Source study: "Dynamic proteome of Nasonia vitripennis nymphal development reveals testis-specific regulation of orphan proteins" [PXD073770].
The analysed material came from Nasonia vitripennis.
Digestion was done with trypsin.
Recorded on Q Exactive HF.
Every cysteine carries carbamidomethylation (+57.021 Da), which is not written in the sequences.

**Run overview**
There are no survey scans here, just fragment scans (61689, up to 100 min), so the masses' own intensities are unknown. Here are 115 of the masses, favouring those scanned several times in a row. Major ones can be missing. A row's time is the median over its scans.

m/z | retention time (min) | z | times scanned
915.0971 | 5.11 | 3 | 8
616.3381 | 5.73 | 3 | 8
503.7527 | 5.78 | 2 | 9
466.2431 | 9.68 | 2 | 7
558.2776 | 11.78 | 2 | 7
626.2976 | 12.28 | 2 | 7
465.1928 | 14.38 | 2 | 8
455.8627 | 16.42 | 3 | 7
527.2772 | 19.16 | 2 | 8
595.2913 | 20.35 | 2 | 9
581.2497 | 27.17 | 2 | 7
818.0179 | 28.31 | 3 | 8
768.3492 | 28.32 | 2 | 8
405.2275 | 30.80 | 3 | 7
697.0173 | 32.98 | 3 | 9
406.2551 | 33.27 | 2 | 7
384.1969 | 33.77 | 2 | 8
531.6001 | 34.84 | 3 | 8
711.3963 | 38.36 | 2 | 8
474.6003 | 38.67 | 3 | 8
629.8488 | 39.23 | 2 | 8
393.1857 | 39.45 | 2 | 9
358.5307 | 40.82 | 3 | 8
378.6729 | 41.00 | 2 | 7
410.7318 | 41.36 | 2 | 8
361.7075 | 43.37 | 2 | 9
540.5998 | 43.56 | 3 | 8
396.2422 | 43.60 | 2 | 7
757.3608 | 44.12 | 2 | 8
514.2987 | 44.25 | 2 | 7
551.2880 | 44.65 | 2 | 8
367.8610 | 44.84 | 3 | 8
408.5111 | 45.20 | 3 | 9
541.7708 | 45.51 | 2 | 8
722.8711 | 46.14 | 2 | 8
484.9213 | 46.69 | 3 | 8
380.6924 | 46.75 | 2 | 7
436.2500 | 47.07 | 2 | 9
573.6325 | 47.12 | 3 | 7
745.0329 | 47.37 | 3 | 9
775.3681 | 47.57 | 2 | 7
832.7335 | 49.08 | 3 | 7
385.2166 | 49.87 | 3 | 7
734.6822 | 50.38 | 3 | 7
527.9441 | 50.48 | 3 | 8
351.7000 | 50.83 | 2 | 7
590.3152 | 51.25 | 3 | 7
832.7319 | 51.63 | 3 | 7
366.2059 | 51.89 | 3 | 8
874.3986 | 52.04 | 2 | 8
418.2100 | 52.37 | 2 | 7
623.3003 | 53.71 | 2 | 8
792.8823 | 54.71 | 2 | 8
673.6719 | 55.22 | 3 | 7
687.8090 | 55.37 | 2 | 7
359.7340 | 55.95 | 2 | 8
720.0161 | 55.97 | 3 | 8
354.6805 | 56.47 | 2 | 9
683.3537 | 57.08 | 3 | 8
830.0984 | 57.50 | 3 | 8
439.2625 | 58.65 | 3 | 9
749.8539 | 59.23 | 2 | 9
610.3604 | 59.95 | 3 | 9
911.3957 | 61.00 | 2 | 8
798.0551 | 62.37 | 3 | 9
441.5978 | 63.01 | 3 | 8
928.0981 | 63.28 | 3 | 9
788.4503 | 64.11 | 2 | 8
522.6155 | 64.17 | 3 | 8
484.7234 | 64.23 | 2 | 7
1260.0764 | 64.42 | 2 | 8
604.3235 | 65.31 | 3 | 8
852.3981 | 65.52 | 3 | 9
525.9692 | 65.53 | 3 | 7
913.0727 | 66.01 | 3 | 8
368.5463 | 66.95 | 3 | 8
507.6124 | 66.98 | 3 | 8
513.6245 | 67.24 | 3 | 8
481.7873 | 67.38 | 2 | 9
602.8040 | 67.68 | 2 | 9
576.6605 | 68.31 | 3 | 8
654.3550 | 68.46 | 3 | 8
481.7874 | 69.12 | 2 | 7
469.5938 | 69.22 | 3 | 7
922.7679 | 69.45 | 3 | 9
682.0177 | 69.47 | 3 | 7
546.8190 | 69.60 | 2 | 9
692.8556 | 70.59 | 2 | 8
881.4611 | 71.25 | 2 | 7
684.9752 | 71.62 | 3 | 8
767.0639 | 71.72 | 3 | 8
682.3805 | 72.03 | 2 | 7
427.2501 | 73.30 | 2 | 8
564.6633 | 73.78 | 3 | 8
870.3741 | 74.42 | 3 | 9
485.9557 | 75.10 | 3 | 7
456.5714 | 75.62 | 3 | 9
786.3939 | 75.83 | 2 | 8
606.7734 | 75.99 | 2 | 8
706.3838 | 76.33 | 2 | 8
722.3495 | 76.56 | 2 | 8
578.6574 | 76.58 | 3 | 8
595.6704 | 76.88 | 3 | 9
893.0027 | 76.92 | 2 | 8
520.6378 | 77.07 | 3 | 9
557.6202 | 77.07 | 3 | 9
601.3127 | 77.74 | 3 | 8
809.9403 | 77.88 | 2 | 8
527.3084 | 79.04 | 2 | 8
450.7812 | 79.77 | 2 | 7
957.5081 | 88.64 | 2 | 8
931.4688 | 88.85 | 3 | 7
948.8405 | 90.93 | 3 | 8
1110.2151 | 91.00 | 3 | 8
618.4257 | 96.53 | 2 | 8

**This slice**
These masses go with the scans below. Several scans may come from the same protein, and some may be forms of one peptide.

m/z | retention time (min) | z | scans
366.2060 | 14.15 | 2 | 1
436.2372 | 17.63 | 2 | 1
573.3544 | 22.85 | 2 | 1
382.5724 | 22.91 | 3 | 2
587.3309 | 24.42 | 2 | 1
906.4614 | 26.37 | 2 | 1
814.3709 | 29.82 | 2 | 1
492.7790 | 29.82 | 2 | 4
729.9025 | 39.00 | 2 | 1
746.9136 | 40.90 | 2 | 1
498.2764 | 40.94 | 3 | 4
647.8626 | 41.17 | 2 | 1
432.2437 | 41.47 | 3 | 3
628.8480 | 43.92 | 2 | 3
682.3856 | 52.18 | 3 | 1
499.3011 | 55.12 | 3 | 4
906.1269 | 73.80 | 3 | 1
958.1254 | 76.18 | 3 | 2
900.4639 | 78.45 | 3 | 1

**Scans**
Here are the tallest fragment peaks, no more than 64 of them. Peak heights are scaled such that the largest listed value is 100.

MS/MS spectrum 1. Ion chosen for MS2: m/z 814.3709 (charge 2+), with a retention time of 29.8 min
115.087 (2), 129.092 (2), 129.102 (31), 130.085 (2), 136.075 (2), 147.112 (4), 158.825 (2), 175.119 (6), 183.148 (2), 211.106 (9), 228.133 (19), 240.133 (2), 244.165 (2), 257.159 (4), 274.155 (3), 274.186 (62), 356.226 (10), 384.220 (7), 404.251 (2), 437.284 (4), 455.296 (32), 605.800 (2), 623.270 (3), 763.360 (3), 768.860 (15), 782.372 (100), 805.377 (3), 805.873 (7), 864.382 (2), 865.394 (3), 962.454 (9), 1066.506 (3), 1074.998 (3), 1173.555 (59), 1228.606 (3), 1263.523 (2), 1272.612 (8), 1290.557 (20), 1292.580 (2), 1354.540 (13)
Ion assignments:
175.119 → y1 +R
274.186 → y2 +V
763.360 → y7
1066.506 → y10 +GFV
865.394 → b7
1354.540 → b12
257.159 → y2-17
1290.557 → b12-64
782.372 → precursor-64(2+)
805.377 → precursor-18(2+)
805.873 → precursor-17(2+)
Possible sequences:
1) M(+15.99)REEGFVSGTEDVR (confidence 0.90)
Protein: RRM domain-containing protein (A0A7M7QIR9)

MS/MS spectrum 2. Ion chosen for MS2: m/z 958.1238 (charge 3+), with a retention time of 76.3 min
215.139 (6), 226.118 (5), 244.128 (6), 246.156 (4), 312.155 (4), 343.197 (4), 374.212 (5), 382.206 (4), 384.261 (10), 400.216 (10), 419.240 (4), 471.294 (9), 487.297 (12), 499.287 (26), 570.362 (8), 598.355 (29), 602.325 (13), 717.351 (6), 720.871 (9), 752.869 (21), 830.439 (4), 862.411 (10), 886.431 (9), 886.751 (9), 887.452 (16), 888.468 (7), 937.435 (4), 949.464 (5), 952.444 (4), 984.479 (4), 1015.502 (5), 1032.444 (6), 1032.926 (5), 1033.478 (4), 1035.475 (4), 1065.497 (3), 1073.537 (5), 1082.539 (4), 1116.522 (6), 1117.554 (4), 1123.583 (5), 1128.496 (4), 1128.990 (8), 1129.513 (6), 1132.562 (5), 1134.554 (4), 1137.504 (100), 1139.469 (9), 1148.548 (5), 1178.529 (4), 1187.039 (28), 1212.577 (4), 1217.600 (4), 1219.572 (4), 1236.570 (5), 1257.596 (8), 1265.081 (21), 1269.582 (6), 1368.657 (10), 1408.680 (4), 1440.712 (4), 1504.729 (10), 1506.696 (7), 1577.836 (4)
Ion assignments:
949.464 → y9
717.351 → y13(2+)
1504.729 → y14 +A
752.869 → y14(2+)
215.139 → b2 +TI
1219.572 → y21-18(2+)
312.155 → b3-18
952.444 → precursor-17(3+)
Possible sequences:
1) TIDSDHKMRHM(+15.99)ADLQQSVVSDVDTK (confidence 0.30)
2) TIDSDHKM(+15.99)RHMADLQQSVVSDVDTK (confidence 0.20)
Protein: Still life (A0A7M7QWI7), if the peptide is right

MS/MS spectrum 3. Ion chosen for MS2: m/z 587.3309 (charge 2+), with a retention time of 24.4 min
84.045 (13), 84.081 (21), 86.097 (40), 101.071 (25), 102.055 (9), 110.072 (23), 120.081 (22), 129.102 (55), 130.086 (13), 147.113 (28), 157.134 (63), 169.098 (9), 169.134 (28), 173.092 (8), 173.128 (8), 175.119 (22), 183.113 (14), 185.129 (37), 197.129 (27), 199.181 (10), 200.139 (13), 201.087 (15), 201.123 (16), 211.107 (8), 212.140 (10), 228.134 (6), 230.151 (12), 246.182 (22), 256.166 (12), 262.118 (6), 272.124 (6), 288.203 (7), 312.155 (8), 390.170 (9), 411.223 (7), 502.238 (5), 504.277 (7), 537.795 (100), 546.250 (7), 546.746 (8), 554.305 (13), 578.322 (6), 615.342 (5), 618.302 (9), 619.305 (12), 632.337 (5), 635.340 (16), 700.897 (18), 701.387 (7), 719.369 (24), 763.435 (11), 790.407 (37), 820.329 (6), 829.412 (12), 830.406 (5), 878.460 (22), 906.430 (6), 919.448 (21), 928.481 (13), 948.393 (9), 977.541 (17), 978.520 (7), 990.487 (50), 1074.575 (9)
Ion assignments:
147.113 → y1 +K
246.182 → y2 +V
635.340 → y5 +PYE
763.435 → y6 +K
878.460 → y7 +D
977.541 → y8 +V
1074.575 → y9 +P
537.795 → y9(2+)
197.129 → b2 +VP
411.223 → b4 +VD
928.481 → b8
129.102 → y1-18
130.086 → y1-17
169.134 → a2
578.322 → precursor-18(2+)
312.155 → int PVD
84.045 → imm(E-18)
84.081 → imm(K-17)
102.055 → imm(E)
Possible sequences:
1) VPVDKPYEVK (confidence 0.99)
Protein: Uncharacterized protein (100122712, A0A7M6W8H2)

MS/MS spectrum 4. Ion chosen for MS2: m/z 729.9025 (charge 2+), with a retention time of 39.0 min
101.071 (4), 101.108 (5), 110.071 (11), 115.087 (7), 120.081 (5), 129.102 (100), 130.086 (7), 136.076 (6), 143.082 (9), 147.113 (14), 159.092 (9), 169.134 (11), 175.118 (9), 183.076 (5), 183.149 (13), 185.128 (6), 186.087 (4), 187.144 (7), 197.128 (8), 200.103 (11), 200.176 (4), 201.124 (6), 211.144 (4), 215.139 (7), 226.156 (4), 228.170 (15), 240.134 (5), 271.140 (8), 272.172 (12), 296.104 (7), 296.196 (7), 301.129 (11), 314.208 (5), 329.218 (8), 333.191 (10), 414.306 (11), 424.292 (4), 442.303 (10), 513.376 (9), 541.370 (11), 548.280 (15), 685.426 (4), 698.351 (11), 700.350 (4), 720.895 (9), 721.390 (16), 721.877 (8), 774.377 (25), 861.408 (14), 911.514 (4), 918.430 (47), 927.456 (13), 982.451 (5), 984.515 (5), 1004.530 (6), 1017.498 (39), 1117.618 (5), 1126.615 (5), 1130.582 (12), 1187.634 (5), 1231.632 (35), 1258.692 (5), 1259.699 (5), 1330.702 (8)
Ion assignments:
147.113 → y1 +K
333.191 → y2 +W
548.280 → y4 +SQ
774.377 → y6 +PE
861.408 → y7 +S
918.430 → y8 +G
1017.498 → y9 +V
1130.582 → y10 +I
1231.632 → y11 +T
1330.702 → y12 +V
228.170 → b2 +KV
329.218 → b3 +T
442.303 → b4 +I
541.370 → b5 +V
685.426 → b7 +GS
911.514 → b9 +PE
1126.615 → b11 +SQ
129.102 → y1-18
130.086 → y1-17
211.144 → b2-17
424.292 → b4-18
101.108 → a1
200.176 → a2
414.306 → a4
513.376 → a5
720.895 → precursor-18(2+)
721.390 → precursor-17(2+)
187.144 → int TI-28
197.128 → int TI-18
201.124 → int VT
215.139 → int TI
296.196 → int VTI-18
314.208 → int VTI
101.071 → imm(Q)
159.092 → imm(W)
Possible sequences:
1) KVTIVGSPESQWK (confidence 0.99)
Protein: RRM domain-containing protein (A0A7M7QIR9)

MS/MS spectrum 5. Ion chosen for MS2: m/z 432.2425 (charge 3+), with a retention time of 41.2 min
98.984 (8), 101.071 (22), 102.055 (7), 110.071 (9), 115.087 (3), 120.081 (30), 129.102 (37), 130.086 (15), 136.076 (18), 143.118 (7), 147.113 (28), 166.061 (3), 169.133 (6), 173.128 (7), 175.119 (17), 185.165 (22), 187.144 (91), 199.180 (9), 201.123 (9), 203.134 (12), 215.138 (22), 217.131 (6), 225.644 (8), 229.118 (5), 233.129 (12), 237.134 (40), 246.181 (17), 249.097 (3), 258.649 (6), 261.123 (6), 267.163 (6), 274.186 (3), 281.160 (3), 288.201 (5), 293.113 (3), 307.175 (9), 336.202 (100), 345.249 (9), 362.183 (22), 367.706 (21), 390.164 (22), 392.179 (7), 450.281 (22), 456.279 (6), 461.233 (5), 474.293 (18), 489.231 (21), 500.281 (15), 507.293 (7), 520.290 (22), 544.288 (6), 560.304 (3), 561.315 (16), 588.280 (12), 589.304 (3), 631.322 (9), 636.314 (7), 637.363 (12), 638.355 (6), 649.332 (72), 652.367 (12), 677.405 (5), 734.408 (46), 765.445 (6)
Ion assignments:
147.113 → y1 +K
246.181 → y2 +V
345.249 → y3 +V
173.128 → y3(2+)
474.293 → y4 +E
734.408 → y6 +PY
367.706 → y6(2+)
237.134 → b2 +VH
336.202 → b3 +V
217.131 → b4(2+) +P
561.315 → b5 +Q
281.160 → b5(2+)
129.102 → y1-18
130.086 → y1-17
456.279 → y4-18
544.288 → b5-17
390.164 → int PYE
392.179 → int YEV
489.231 → int PYEV
101.071 → imm(Q)
102.055 → imm(E)
110.071 → imm(H)
136.076 → imm(Y)
Possible sequences:
1) VHVPQPYEVVK (confidence 0.99)
Protein: Uncharacterized protein (100122712, A0A7M6W8H2)

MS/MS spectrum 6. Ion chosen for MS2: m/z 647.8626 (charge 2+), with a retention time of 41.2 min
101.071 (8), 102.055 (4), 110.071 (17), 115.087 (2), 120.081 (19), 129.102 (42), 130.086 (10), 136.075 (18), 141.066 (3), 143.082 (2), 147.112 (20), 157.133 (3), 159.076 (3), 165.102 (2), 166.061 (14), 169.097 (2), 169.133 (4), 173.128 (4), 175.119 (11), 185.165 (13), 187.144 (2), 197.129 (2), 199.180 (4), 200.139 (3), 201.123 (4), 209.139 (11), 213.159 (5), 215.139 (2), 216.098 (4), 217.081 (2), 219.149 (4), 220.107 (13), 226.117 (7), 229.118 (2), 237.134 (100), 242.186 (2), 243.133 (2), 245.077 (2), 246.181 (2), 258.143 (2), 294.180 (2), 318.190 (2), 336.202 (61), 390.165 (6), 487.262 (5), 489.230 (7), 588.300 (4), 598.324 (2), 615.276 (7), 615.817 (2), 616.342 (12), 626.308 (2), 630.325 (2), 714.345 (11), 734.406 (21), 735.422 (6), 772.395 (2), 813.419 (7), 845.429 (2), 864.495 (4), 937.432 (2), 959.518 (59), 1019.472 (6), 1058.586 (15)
The same neutral mass as scan 5, in a different charge state and at about the same time. Recurring here: scan 5's b2, b3, y1, y2 and y6.
Ion assignments:
147.112 → y1 +K
246.181 → y2 +V
734.406 → y6
959.518 → y8 +PQ
1058.586 → y9 +V
598.324 → y10(2+) +H
237.134 → b2 +VH
336.202 → b3 +V
129.102 → y1-18
130.086 → y1-17
318.190 → b3-18
209.139 → a2
169.133 → int VP-28
197.129 → int VP
201.123 → int EV-28
226.117 → int PQ
229.118 → int EV
390.165 → int PYE
489.230 → int PYEV
588.300 → int PYEVV
615.276 → int PQPYE
714.345 → int PQPYEV
101.071 → imm(Q)
102.055 → imm(E)
110.071 → imm(H)
136.075 → imm(Y)
Possible sequences:
1) VHVPQPYEVVK (confidence 0.99)
Protein: Uncharacterized protein (100122712, A0A7M6W8H2)

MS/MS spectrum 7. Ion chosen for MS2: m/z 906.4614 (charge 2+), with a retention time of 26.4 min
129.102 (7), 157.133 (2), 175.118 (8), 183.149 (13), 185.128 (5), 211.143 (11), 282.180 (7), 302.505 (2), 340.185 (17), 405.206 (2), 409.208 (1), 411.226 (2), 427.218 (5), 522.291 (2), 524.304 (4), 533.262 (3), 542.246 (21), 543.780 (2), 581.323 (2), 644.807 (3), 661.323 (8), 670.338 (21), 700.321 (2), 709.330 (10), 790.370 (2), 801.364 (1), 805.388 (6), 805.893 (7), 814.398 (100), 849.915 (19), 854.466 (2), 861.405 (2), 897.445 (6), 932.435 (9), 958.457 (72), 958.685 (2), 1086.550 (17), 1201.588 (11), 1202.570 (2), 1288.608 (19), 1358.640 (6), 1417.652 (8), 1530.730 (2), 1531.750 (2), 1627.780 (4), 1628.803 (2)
Ion assignments:
175.118 → y1 +R
405.206 → y3 +TE
533.262 → y4 +Q
661.323 → y5 +Q
790.370 → y6 +E
861.405 → y7 +A
958.457 → y8 +P
1086.550 → y9 +K
543.780 → y9(2+)
1201.588 → y10 +D
1288.608 → y11 +S
644.807 → y11(2+)
1417.652 → y12 +E
709.330 → y12(2+)
1530.730 → y13 +L
1627.780 → y14 +P
814.398 → y14(2+)
849.915 → y15(2+) +A
185.128 → b2 +IA
282.180 → b3 +P
524.304 → b5 +LE
854.466 → b8 +SDK
700.321 → y12-18(2+)
805.388 → y14-18(2+)
805.893 → y14-17(2+)
157.133 → a2
897.445 → precursor-18(2+)
183.149 → int PL-28
211.143 → int PL
340.185 → int PLE
427.218 → int PLES
542.246 → int PLESD
670.338 → int PLESDK
Possible sequences:
1) IAPLESDKPAEQQTER (confidence 0.99)
Protein: RRM domain-containing protein (A0A7M7QIR9)

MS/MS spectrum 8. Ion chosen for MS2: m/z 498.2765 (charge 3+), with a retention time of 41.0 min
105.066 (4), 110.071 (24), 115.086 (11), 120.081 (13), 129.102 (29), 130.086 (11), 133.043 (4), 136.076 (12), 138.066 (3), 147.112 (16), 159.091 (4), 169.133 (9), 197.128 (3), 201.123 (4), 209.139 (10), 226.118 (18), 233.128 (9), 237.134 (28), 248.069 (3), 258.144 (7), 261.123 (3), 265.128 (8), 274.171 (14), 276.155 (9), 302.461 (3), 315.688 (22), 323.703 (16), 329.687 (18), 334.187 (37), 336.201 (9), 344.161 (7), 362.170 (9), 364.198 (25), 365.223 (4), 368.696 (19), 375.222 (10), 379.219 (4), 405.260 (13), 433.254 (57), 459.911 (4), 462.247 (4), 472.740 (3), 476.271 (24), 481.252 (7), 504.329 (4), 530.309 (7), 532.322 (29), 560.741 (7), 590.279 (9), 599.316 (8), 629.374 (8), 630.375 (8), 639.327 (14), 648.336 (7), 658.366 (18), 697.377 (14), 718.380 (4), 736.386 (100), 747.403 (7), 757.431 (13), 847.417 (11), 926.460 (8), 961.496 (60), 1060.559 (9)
Ion assignments:
147.112 → y1 +K
276.155 → y2 +E
375.222 → y3 +V
476.271 → y4 +T
639.327 → y5 +Y
736.386 → y6 +P
368.696 → y6(2+)
961.496 → y8 +PQ
481.252 → y8(2+)
1060.559 → y9 +V
599.316 → y10(2+) +H
697.377 → y12(2+) +PV
197.128 → b2 +VP
433.254 → b4 +VH
532.322 → b5 +V
629.374 → b6 +P
757.431 → b7 +Q
379.219 → b7(2+)
129.102 → y1-18
130.086 → y1-17
258.144 → y2-18
718.380 → y6-18
847.417 → y7-17
472.740 → y8-17(2+)
169.133 → a2
405.260 → a4
504.329 → a5
201.123 → int TV
209.139 → int VH-28
226.118 → int PQ
233.128 → int PY-28
237.134 → int VH
261.123 → int PY
334.187 → int PVH
336.201 → int VHV
344.161 → int PYT-18
362.170 → int PYT
462.247 → int HVPQ
530.309 → int PVHVP
590.279 → int PYTVE
658.366 → int PVHVPQ
110.071 → imm(H)
136.076 → imm(Y)
Possible sequences:
1) VPVHVPQPYTVEK (confidence 0.99)
Protein: Uncharacterized protein (100122712, A0A7M6W8H2)

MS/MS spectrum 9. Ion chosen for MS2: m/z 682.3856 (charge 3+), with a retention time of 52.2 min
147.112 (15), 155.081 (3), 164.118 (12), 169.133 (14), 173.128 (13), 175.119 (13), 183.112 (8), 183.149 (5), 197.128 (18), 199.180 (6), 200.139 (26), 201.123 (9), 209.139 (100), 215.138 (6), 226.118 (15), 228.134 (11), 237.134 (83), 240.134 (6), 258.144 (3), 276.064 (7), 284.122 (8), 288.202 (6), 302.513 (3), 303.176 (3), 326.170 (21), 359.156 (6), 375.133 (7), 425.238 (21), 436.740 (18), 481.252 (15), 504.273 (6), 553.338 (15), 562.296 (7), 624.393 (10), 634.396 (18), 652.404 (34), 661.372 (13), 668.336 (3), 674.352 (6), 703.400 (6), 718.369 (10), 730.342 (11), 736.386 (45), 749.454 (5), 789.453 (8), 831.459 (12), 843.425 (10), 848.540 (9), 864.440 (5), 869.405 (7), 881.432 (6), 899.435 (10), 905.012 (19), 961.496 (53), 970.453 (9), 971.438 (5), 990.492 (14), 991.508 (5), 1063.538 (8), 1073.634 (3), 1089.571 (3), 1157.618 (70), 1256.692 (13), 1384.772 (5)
Ion assignments:
147.112 → y1 +K
736.386 → y6
864.440 → y7 +Q
961.496 → y8 +P
481.252 → y8(2+)
1157.618 → y10 +PV
1256.692 → y11 +V
1384.772 → y12 +K
905.012 → y16(2+)
237.134 → b2 +HV
562.296 → b5 +PVE
661.372 → b6 +V
789.453 → b7 +K
258.144 → y2-18
718.369 → y6-18
209.139 → a2
169.133 → int VP-28
173.128 → int TV-28
183.112 → int TV-18
197.128 → int VP
201.123 → int TV
226.118 → int PQ
326.170 → int PVE
425.238 → int VPVE
652.404 → int PVEVKV
Possible sequences:
1) HVPVEVKVPVPQPYTVEK (confidence 0.99)
Protein: Uncharacterized protein (100122712, A0A7M6W8H2)

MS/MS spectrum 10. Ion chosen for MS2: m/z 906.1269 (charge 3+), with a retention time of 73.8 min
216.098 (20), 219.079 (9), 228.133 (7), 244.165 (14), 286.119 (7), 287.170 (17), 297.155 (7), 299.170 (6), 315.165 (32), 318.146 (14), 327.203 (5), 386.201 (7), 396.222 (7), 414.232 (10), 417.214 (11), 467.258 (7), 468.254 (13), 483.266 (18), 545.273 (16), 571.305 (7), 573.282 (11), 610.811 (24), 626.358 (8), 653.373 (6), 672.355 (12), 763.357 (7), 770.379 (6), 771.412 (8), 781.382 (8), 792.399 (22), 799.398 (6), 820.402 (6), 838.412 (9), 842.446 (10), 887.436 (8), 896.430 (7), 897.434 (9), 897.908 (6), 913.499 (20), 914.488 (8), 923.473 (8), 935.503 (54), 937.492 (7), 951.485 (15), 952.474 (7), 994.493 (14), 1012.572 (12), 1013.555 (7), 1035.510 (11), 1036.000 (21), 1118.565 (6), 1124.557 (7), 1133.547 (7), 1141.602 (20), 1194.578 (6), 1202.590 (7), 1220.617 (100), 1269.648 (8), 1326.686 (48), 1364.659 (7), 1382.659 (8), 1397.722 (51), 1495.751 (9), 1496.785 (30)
Ion assignments:
483.266 → y5
653.373 → y7 +GL
935.503 → y10 +PGQ
468.254 → y10(2+)
1220.617 → y13 +PGM
610.811 → y13(2+)
219.079 → b2 +AM(+15.99)
318.146 → b3 +V
417.214 → b4 +V
545.273 → b5 +Q
770.379 → b8 +PGA
1382.659 → b16
1495.751 → b17 +I
1364.659 → b16-18
286.119 → int PGM
299.170 → int QGL
327.203 → int VVQ
396.222 → int QGLP
Possible sequences:
1) AM(+15.99)VVQPGAGGPGSVTGIPGMPGQGLPGGPR with an M+1 precursor (confidence 0.90)
Protein: RRM domain-containing protein (A0A7M7QIR9)

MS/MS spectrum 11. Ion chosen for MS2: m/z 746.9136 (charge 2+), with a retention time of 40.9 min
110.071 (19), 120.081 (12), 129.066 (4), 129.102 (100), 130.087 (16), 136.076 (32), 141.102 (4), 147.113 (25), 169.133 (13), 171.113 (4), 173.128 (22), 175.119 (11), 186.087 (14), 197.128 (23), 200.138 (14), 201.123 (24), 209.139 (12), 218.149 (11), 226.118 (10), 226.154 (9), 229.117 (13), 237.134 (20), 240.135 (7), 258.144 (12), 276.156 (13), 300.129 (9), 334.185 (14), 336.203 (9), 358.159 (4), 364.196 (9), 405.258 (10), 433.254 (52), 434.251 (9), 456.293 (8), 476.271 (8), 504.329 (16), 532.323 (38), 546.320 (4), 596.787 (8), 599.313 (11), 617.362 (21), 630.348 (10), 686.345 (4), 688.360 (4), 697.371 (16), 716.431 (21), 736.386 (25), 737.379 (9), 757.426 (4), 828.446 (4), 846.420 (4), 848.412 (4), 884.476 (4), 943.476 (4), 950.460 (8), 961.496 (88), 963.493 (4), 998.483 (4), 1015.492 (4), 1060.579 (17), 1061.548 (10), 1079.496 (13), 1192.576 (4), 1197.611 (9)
The same neutral mass as scan 8, at another charge and at about the same time. The peaks in common include that scan's b7, y1, y2, y4, y6, y8, y10(2+) and y12(2+).
Ion assignments:
147.113 → y1 +K
276.156 → y2 +E
476.271 → y4 +TV
736.386 → y6 +PY
961.496 → y8 +PQ
1197.611 → y10 +HV
599.313 → y10(2+)
697.371 → y12(2+) +PV
197.128 → b2 +VP
433.254 → b4 +VH
532.323 → b5 +V
757.426 → b7 +PQ
129.102 → y1-18
130.087 → y1-17
258.144 → y2-18
943.476 → y8-18
169.133 → a2
405.258 → a4
504.329 → a5
173.128 → int TV-28
201.123 → int TV
209.139 → int VH-28
226.118 → int PQ
229.117 → int VE
237.134 → int VH
334.185 → int PVH
336.203 → int VHV
686.345 → int PQPYTV
110.071 → imm(H)
136.076 → imm(Y)
Possible sequences:
1) VPVHVPQPYTVEK (confidence 0.99)
Protein: Uncharacterized protein (100122712, A0A7M6W8H2)

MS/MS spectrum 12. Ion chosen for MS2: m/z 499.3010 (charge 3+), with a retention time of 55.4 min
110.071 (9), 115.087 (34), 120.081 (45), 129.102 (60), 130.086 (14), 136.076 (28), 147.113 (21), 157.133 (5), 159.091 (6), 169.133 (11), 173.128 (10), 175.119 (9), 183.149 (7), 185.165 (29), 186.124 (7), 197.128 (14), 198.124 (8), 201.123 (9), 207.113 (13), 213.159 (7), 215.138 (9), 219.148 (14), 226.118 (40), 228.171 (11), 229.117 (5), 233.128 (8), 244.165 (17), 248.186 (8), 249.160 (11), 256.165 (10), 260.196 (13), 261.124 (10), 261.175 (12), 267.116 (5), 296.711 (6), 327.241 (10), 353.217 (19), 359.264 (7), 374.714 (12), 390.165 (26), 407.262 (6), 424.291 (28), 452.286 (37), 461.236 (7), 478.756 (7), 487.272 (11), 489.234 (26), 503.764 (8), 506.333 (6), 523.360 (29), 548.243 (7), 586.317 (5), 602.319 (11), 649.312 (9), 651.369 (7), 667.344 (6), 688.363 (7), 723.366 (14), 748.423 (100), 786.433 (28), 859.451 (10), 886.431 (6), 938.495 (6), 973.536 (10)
Ion assignments:
147.113 → y1 +K
260.196 → y2 +I
359.264 → y3 +V
651.369 → y5 +YE
748.423 → y6 +P
374.714 → y6(2+)
973.536 → y8 +PQ
487.272 → y8(2+)
228.171 → b2 +VK
327.241 → b3 +V
424.291 → b4 +P
523.360 → b5 +V
129.102 → y1-18
130.086 → y1-17
859.451 → y7-17
478.756 → y8-17(2+)
407.262 → b4-17
506.333 → b5-17
390.165 → int PYE
489.234 → int PYEV
602.319 → int PYEVI
136.076 → imm(Y)
Possible sequences:
1) VKVPVPQPYEVIK (confidence 0.99)
Protein: Uncharacterized protein (100122712, A0A7M6W8H2)

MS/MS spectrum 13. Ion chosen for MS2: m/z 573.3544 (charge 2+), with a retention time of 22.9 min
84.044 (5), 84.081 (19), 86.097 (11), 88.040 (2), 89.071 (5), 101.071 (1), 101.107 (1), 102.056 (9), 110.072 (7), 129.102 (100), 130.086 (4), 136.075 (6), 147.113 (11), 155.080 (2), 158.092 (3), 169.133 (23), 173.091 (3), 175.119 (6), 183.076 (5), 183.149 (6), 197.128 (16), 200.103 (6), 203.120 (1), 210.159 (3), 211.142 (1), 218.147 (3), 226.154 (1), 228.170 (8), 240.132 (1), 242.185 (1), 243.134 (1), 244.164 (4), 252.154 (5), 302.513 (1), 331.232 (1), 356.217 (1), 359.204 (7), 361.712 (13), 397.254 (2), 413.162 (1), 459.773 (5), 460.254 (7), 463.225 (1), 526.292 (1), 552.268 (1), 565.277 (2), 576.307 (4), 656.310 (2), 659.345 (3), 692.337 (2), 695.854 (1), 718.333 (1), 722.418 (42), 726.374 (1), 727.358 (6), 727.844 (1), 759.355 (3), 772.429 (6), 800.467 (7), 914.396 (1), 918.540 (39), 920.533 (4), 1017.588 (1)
Ion assignments:
147.113 → y1 +K
397.254 → y3 +HI
526.292 → y4 +E
722.418 → y6 +PV
361.712 → y6(2+)
918.540 → y8 +PV
459.773 → y8(2+)
228.170 → b2 +KV
129.102 → y1-18
130.086 → y1-17
242.185 → y2-18
210.159 → b2-18
211.142 → b2-17
101.107 → a1
659.345 → int PVPVEH
84.044 → imm(E-18)
84.081 → imm(K-17)
86.097 → imm(L/I)
102.056 → imm(E)
110.072 → imm(H)
Possible sequences:
1) KVPVPVEHIK (confidence 0.99)
Protein: Uncharacterized protein (100122712, A0A7M6W8H2)

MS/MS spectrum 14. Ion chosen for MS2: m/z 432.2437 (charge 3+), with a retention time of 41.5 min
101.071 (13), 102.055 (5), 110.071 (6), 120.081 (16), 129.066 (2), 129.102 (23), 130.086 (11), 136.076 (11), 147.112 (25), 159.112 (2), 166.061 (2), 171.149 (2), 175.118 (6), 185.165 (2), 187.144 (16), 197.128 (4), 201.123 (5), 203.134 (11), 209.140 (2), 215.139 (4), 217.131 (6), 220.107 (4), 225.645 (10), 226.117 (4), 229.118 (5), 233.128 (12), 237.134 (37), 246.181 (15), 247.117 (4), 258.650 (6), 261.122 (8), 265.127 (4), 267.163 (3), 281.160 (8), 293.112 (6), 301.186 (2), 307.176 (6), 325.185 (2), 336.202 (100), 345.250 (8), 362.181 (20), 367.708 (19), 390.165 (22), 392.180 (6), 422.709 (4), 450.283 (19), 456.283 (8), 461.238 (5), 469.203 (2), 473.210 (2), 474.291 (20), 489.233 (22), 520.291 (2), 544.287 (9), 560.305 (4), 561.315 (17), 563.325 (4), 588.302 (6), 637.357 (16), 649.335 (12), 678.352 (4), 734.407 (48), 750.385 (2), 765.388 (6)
The same neutral mass as scan 6, in a different charge state and at about the same time. Recurring here: scan 6's b2, b3, y1, y2 and y6.
Ion assignments:
147.112 → y1 +K
246.181 → y2 +V
345.250 → y3 +V
474.291 → y4 +E
637.357 → y5 +Y
734.407 → y6 +P
367.708 → y6(2+)
237.134 → b2 +VH
336.202 → b3 +V
217.131 → b4(2+) +P
561.315 → b5 +Q
281.160 → b5(2+)
129.102 → y1-18
130.086 → y1-17
456.283 → y4-18
544.287 → b5-17
209.140 → a2
197.128 → int VP
201.123 → int EV-28
226.117 → int PQ
229.118 → int EV
233.128 → int PY-28
261.122 → int PY
293.112 → int YE
325.185 → int VPQ
390.165 → int PYE
392.180 → int YEV
489.233 → int PYEV
588.302 → int PYEVV
101.071 → imm(Q)
102.055 → imm(E)
110.071 → imm(H)
136.076 → imm(Y)
Possible sequences:
1) VHVPQPYEVVK (confidence 0.99)
Protein: Uncharacterized protein (100122712, A0A7M6W8H2)

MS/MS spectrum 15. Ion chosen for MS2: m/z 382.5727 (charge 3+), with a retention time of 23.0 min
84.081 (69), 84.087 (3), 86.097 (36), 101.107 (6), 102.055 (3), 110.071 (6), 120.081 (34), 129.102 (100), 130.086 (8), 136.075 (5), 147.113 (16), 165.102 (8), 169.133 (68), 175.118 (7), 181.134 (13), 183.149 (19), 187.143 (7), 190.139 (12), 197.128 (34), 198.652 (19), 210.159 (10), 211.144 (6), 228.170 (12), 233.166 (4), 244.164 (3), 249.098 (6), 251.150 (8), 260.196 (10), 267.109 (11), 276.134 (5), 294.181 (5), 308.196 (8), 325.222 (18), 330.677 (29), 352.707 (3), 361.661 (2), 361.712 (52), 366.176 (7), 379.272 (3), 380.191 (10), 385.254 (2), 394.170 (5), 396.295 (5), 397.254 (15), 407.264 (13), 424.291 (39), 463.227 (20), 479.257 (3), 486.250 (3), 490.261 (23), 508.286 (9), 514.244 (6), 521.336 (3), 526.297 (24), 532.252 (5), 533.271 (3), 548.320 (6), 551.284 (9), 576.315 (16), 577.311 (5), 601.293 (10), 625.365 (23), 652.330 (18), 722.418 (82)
Same neutral mass as scan 13, at another charge and at about the same time. Recurring here: scan 13's b2, y1, y3, y4, y6 and y6(2+).
Ion assignments:
147.113 → y1 +K
260.196 → y2 +I
397.254 → y3 +H
526.297 → y4 +E
625.365 → y5 +V
722.418 → y6 +P
361.712 → y6(2+)
228.170 → b2 +KV
325.222 → b3 +P
424.291 → b4 +V
129.102 → y1-18
130.086 → y1-17
508.286 → y4-18
352.707 → y6-18(2+)
210.159 → b2-18
211.144 → b2-17
308.196 → b3-17
407.264 → b4-17
101.107 → a1
396.295 → a4
294.181 → int PVP
366.176 → int VEH
380.191 → int EHI
463.227 → int PVEH
479.257 → int VEHI
576.315 → int PVEHI
84.081 → imm(K-17)
86.097 → imm(L/I)
102.055 → imm(E)
110.071 → imm(H)
Possible sequences:
1) KVPVPVEHIK (confidence 0.99)
Protein: Uncharacterized protein (100122712, A0A7M6W8H2)

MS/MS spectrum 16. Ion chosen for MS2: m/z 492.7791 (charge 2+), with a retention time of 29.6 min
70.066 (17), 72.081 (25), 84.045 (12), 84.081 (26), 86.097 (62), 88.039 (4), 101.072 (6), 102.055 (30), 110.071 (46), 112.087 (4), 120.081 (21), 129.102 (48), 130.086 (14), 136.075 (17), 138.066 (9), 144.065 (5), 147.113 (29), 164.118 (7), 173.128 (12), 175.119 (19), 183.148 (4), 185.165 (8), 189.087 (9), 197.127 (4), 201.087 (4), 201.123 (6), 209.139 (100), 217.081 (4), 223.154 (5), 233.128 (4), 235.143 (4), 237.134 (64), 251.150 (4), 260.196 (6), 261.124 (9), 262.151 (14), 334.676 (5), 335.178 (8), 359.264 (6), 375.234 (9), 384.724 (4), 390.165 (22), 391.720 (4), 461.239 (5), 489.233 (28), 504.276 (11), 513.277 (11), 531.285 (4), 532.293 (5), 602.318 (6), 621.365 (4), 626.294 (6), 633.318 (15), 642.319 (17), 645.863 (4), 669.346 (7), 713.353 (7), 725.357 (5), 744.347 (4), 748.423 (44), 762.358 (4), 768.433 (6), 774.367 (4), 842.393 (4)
Ion assignments:
147.113 → y1 +K
260.196 → y2 +I
359.264 → y3 +V
748.423 → y6 +PYE
237.134 → b2 +HV
626.294 → b5 +PYE
725.357 → b6 +V
129.102 → y1-18
130.086 → y1-17
209.139 → a2
197.127 → int VP
233.128 → int PY-28
261.124 → int PY
390.165 → int PYE
489.233 → int VPYE
602.318 → int PYEVI
70.066 → imm(P)
72.081 → imm(V)
84.045 → imm(E-18)
84.081 → imm(K-17)
86.097 → imm(L/I)
102.055 → imm(E)
110.071 → imm(H)
136.075 → imm(Y)
Possible sequences:
1) HVPYEVIK (confidence 0.98)
Protein: Uncharacterized protein (100122712, A0A7M6W8H2)

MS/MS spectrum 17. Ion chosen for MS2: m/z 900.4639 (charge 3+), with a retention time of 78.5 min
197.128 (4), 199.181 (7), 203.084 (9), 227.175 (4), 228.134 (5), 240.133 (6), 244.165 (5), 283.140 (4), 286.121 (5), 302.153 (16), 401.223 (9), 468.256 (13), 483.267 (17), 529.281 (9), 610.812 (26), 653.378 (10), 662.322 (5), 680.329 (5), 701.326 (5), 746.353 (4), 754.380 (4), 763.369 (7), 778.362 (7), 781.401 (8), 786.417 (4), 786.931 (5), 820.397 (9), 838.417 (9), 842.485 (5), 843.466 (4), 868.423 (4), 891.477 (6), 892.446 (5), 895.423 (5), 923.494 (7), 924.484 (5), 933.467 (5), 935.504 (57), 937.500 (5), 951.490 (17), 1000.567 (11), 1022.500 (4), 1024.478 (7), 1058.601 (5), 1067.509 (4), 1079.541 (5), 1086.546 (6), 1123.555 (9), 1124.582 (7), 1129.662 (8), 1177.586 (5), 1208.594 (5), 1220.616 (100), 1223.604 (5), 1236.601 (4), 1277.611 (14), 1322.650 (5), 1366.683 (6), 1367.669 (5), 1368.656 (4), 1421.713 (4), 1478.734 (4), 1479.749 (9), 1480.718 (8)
Ion assignments:
483.267 → y5
653.378 → y7 +GL
935.504 → y10 +PGQ
468.256 → y10(2+)
1123.555 → y12 +GM
1220.616 → y13 +P
610.812 → y13(2+)
203.084 → b2 +AM
302.153 → b3 +V
401.223 → b4 +V
529.281 → b5 +Q
754.380 → b8 +PGA
868.423 → b10 +GG
1022.500 → b12 +PG
1208.594 → b14 +SV
1366.683 → b16 +TG
1479.749 → b17 +I
786.931 → y17-18(2+)
228.134 → int VQ
283.140 → int QPG
286.121 → int PGM
Possible sequences:
1) AMVVQPGAGGPGSVTGIPGMPGQGLPGGPR (confidence 0.90)
Protein: RRM domain-containing protein (A0A7M7QIR9)
Apparently also in the isolation window: YIYDRCPVIAAVGPVENLTDYNR/3 at m/z 900.11, with y7 895.423, y11 1277.611, b11 1322.650, b12 1421.713, b13 1478.734

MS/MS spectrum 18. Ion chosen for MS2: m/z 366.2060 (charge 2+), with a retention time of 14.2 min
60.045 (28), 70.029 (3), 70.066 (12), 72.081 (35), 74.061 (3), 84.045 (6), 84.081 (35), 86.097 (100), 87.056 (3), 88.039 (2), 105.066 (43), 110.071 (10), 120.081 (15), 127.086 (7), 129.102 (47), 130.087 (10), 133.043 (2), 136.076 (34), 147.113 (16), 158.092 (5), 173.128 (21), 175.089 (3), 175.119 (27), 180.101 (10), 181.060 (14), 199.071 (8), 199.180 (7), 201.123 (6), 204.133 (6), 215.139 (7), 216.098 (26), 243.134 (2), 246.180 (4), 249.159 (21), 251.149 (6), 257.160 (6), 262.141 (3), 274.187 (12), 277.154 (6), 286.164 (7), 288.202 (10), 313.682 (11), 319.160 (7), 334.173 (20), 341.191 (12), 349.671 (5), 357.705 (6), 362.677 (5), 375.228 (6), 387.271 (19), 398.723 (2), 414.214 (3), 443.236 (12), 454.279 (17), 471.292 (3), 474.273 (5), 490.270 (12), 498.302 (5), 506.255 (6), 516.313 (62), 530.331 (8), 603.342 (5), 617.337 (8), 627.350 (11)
Ion assignments:
175.119 → y1 +R
274.187 → y2 +V
387.271 → y3 +L
516.313 → y4 +E
216.098 → b3 +TGG
158.092 → y1-17
257.160 → y2-17
498.302 → y4-18
74.061 → a1
72.081 → imm(V)
84.045 → imm(E-18)
86.097 → imm(L/I)
Possible sequences:
1) TGGELVR (confidence 0.95)
Protein: Still life (A0A7M7QWI7)

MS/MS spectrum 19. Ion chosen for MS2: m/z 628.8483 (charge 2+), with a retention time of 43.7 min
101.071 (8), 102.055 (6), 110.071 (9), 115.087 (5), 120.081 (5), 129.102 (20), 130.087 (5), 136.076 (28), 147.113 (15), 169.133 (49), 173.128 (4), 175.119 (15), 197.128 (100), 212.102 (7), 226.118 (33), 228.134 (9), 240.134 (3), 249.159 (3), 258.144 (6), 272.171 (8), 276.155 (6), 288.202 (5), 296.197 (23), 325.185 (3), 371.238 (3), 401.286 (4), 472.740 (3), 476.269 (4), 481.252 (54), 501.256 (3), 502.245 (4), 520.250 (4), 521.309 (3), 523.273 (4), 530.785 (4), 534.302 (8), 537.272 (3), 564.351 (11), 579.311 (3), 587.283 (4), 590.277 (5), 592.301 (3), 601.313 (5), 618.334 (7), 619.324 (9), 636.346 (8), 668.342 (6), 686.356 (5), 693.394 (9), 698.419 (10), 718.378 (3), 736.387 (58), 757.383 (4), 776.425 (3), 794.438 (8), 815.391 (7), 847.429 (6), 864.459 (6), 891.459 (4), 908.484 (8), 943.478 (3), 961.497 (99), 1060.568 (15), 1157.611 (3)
Compared with scan 9, the neutral mass is about 788.45 Da lighter. Recurring here: that scan's y1, y6, y8, y8(2+) and y10.
Ion assignments:
147.113 → y1 +K
276.155 → y2 +E
476.269 → y4 +TV
736.387 → y6 +PY
961.497 → y8 +PQ
481.252 → y8(2+)
1060.568 → y9 +V
530.785 → y9(2+)
1157.611 → y10 +P
579.311 → y10(2+)
197.128 → b2 +VP
296.197 → b3 +V
521.309 → b5 +PQ
129.102 → y1-18
130.087 → y1-17
258.144 → y2-18
718.378 → y6-18
943.478 → y8-18
472.740 → y8-17(2+)
169.133 → a2
226.118 → int PQ
325.185 → int VPQ
587.283 → int PQPYT
590.277 → int PYTVE
101.071 → imm(Q)
102.055 → imm(E)
136.076 → imm(Y)
Possible sequences:
1) VPVPQPYTVEK (confidence 0.99)
Protein: Uncharacterized protein (100122712, A0A7M6W8H2)

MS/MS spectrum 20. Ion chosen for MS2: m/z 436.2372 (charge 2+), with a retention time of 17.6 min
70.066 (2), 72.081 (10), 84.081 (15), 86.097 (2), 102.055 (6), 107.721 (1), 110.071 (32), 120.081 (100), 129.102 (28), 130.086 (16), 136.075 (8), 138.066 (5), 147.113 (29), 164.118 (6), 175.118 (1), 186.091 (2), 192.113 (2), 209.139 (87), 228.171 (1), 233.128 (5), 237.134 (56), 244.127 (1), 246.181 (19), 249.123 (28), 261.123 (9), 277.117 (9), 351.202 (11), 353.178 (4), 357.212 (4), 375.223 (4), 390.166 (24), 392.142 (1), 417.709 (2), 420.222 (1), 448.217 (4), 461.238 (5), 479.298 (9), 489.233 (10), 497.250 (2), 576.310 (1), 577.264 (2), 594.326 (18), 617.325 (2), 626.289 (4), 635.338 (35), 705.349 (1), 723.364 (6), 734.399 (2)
Ion assignments:
147.113 → y1 +K
246.181 → y2 +V
375.223 → y3 +E
635.338 → y5 +PY
237.134 → b2 +HV
497.250 → b4 +PY
626.289 → b5 +E
129.102 → y1-18
130.086 → y1-17
228.171 → y2-18
357.212 → y3-18
617.325 → y5-18
209.139 → a2
233.128 → int PY-28
261.123 → int PY
390.166 → int PYE
489.233 → int VPYE
70.066 → imm(P)
72.081 → imm(V)
84.081 → imm(K-17)
102.055 → imm(E)
110.071 → imm(H)
136.075 → imm(Y)
Possible sequences:
1) HVPYEVK (confidence 0.99)
Protein: Uncharacterized protein (100122712, A0A7M6W8H2)
Apparently also in the isolation window: FEDKGFK/2 at m/z 435.72, with b2 277.117, y3 351.202, b3 392.142, y4 479.298, b5 577.264, y5 594.326, y6 723.364

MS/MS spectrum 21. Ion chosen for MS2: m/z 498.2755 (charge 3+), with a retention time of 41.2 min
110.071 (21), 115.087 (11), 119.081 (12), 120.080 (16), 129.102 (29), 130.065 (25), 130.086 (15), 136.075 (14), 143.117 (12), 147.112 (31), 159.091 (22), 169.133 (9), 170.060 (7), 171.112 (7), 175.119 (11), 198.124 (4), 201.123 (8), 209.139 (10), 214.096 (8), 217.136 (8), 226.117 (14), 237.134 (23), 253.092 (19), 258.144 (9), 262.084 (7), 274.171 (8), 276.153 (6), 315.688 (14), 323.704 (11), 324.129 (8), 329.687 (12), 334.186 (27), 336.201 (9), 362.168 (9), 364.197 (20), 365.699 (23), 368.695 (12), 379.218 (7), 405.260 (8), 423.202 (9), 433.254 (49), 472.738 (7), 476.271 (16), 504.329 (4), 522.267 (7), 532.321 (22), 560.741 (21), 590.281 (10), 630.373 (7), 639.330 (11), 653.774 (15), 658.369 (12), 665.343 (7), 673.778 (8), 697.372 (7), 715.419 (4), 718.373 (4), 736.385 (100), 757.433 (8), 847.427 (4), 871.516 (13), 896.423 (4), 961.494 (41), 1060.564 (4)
The same precursor as scan 8 and at about the same time. Shared peaks include scan 8's y2, y4, y5, y6, y6(2+), y8, y9 and y12(2+).
Ion assignments:
147.112 → y1 +K
276.153 → y2 +E
476.271 → y4 +TV
639.330 → y5 +Y
736.385 → y6 +P
368.695 → y6(2+)
961.494 → y8 +PQ
1060.564 → y9 +V
697.372 → y12(2+) +PVH
433.254 → b4
532.321 → b5 +V
757.433 → b7 +PQ
379.218 → b7(2+)
129.102 → y1-18
130.086 → y1-17
258.144 → y2-18
718.373 → y6-18
847.427 → y7-17
472.738 → y8-17(2+)
522.267 → y9-17(2+)
665.343 → b12-17(2+)
169.133 → a2
405.260 → a4
504.329 → a5
198.124 → int PQ-28
201.123 → int TV
209.139 → int VH-28
226.117 → int PQ
237.134 → int VH
334.186 → int PVH
336.201 → int VHV
362.168 → int PYT
590.281 → int PYTVE
110.071 → imm(H)
136.075 → imm(Y)
Possible sequences:
1) VPVHVPQPYTVEK (confidence 0.98)
Protein: Uncharacterized protein (100122712, A0A7M6W8H2)

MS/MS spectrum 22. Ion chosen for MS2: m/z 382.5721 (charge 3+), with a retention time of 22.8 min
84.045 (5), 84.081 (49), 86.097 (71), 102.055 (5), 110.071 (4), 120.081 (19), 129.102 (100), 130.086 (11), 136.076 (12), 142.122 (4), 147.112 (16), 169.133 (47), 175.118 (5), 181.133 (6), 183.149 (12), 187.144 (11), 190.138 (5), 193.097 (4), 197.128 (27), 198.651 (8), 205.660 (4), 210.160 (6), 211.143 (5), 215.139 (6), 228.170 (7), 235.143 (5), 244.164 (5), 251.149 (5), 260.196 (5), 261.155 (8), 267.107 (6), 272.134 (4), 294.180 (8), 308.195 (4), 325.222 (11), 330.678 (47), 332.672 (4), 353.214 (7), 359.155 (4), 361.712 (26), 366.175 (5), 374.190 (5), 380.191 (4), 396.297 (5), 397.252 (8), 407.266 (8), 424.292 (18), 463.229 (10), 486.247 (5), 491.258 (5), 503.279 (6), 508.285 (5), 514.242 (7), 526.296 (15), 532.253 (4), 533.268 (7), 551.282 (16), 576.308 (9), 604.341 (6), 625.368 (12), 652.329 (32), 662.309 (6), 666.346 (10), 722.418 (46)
Same neutral mass as scan 13, at another charge and at about the same time. Recurring here: scan 13's b2, y1, y3, y4, y6 and y6(2+).
Ion assignments:
147.112 → y1 +K
260.196 → y2 +I
397.252 → y3 +H
526.296 → y4 +E
625.368 → y5 +V
722.418 → y6 +P
361.712 → y6(2+)
228.170 → b2 +KV
325.222 → b3 +P
424.292 → b4 +V
129.102 → y1-18
130.086 → y1-17
508.285 → y4-18
210.160 → b2-18
211.143 → b2-17
308.195 → b3-17
407.266 → b4-17
396.297 → a4
294.180 → int PVP
366.175 → int VEH
380.191 → int EHI
463.229 → int PVEH
84.045 → imm(E-18)
84.081 → imm(K-17)
86.097 → imm(L/I)
102.055 → imm(E)
110.071 → imm(H)
Possible sequences:
1) KVPVPVEHIK (confidence 0.99)
Protein: Uncharacterized protein (100122712, A0A7M6W8H2)

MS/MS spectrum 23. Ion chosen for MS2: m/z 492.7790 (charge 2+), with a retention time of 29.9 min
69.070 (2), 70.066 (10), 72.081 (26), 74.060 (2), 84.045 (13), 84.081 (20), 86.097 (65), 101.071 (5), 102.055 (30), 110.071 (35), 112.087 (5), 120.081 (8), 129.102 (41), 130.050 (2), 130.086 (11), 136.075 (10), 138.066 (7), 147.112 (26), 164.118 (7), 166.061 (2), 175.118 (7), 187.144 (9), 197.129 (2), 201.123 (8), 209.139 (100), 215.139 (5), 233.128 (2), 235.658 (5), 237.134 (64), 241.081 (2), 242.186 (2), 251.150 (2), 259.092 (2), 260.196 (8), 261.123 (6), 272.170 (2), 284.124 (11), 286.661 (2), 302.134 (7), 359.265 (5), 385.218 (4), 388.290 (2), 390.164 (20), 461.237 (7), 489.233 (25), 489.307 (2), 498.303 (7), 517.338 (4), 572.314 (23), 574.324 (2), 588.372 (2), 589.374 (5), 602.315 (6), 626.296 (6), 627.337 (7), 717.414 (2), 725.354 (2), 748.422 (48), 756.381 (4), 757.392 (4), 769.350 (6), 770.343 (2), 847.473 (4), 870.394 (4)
Same precursor as scan 16 and at about the same time. Shared peaks include that scan's b2, b5, b6, y1, y2, y3 and y6.
Ion assignments:
147.112 → y1 +K
260.196 → y2 +I
359.265 → y3 +V
748.422 → y6 +PYE
237.134 → b2 +HV
626.296 → b5 +PYE
725.354 → b6 +V
129.102 → y1-18
130.086 → y1-17
242.186 → y2-18
209.139 → a2
197.129 → int VP
233.128 → int PY-28
261.123 → int PY
390.164 → int PYE
489.233 → int VPYE
602.315 → int PYEVI
70.066 → imm(P)
72.081 → imm(V)
84.045 → imm(E-18)
84.081 → imm(K-17)
86.097 → imm(L/I)
102.055 → imm(E)
110.071 → imm(H)
136.075 → imm(Y)
Possible sequences:
1) HVPYEVIK (confidence 0.98)
Protein: Uncharacterized protein (100122712, A0A7M6W8H2)

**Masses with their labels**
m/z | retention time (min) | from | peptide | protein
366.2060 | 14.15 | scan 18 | TGGELVR | Still life (A0A7M7QWI7)
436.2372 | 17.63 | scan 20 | HVPYEVK | Uncharacterized protein (A0A7M6W8H2)
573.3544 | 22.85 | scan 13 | KVPVPVEHIK | Uncharacterized protein (A0A7M6W8H2)
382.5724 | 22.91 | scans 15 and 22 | KVPVPVEHIK | Uncharacterized protein (A0A7M6W8H2)
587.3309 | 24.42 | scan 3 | VPVDKPYEVK | Uncharacterized protein (A0A7M6W8H2)
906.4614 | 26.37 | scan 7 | IAPLESDKPAEQQTER | RRM domain-containing protein (A0A7M7QIR9)
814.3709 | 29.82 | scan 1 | M(+15.99)REEGFVSGTEDVR | RRM domain-containing protein (A0A7M7QIR9)
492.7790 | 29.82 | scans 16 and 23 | HVPYEVIK | Uncharacterized protein (A0A7M6W8H2)
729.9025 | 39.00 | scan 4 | KVTIVGSPESQWK | RRM domain-containing protein (A0A7M7QIR9)
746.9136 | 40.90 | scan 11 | VPVHVPQPYTVEK | Uncharacterized protein (A0A7M6W8H2)
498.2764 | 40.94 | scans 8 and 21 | VPVHVPQPYTVEK | Uncharacterized protein (A0A7M6W8H2)
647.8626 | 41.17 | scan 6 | VHVPQPYEVVK | Uncharacterized protein (A0A7M6W8H2)
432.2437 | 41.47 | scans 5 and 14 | VHVPQPYEVVK | Uncharacterized protein (A0A7M6W8H2)
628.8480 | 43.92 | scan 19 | VPVPQPYTVEK | Uncharacterized protein (A0A7M6W8H2)
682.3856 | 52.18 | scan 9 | HVPVEVKVPVPQPYTVEK | Uncharacterized protein (A0A7M6W8H2)
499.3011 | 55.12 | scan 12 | VKVPVPQPYEVIK | Uncharacterized protein (A0A7M6W8H2)
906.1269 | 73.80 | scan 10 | AM(+15.99)VVQPGAGGPGSVTGIPGMPGQGLPGGPR with an M+1 precursor | RRM domain-containing protein (A0A7M7QIR9)
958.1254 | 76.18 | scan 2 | TIDSDHKMRHM(+15.99)ADLQQSVVSDVDTK (only a guess) | Still life (A0A7M7QWI7), if the peptide is right
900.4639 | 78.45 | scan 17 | AMVVQPGAGGPGSVTGIPGMPGQGLPGGPR | RRM domain-containing protein (A0A7M7QIR9)

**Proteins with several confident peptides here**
- Scans 1, 4, 7, 10 and 17: 4 peptides of RRM domain-containing protein (A0A7M7QIR9). These scans cover residues 520-548, 557-570 and 640-669 of its 722 residues.
- Scans 3, 5, 6, 8, 9, 11, 12, 13, 14, 15, 16, 19, 20, 21, 22 and 23: 9 peptides of Uncharacterized protein (100122712, A0A7M6W8H2). These scans cover residues 54-89, 101-113, 121-159 and 167-179 of its 323 residues.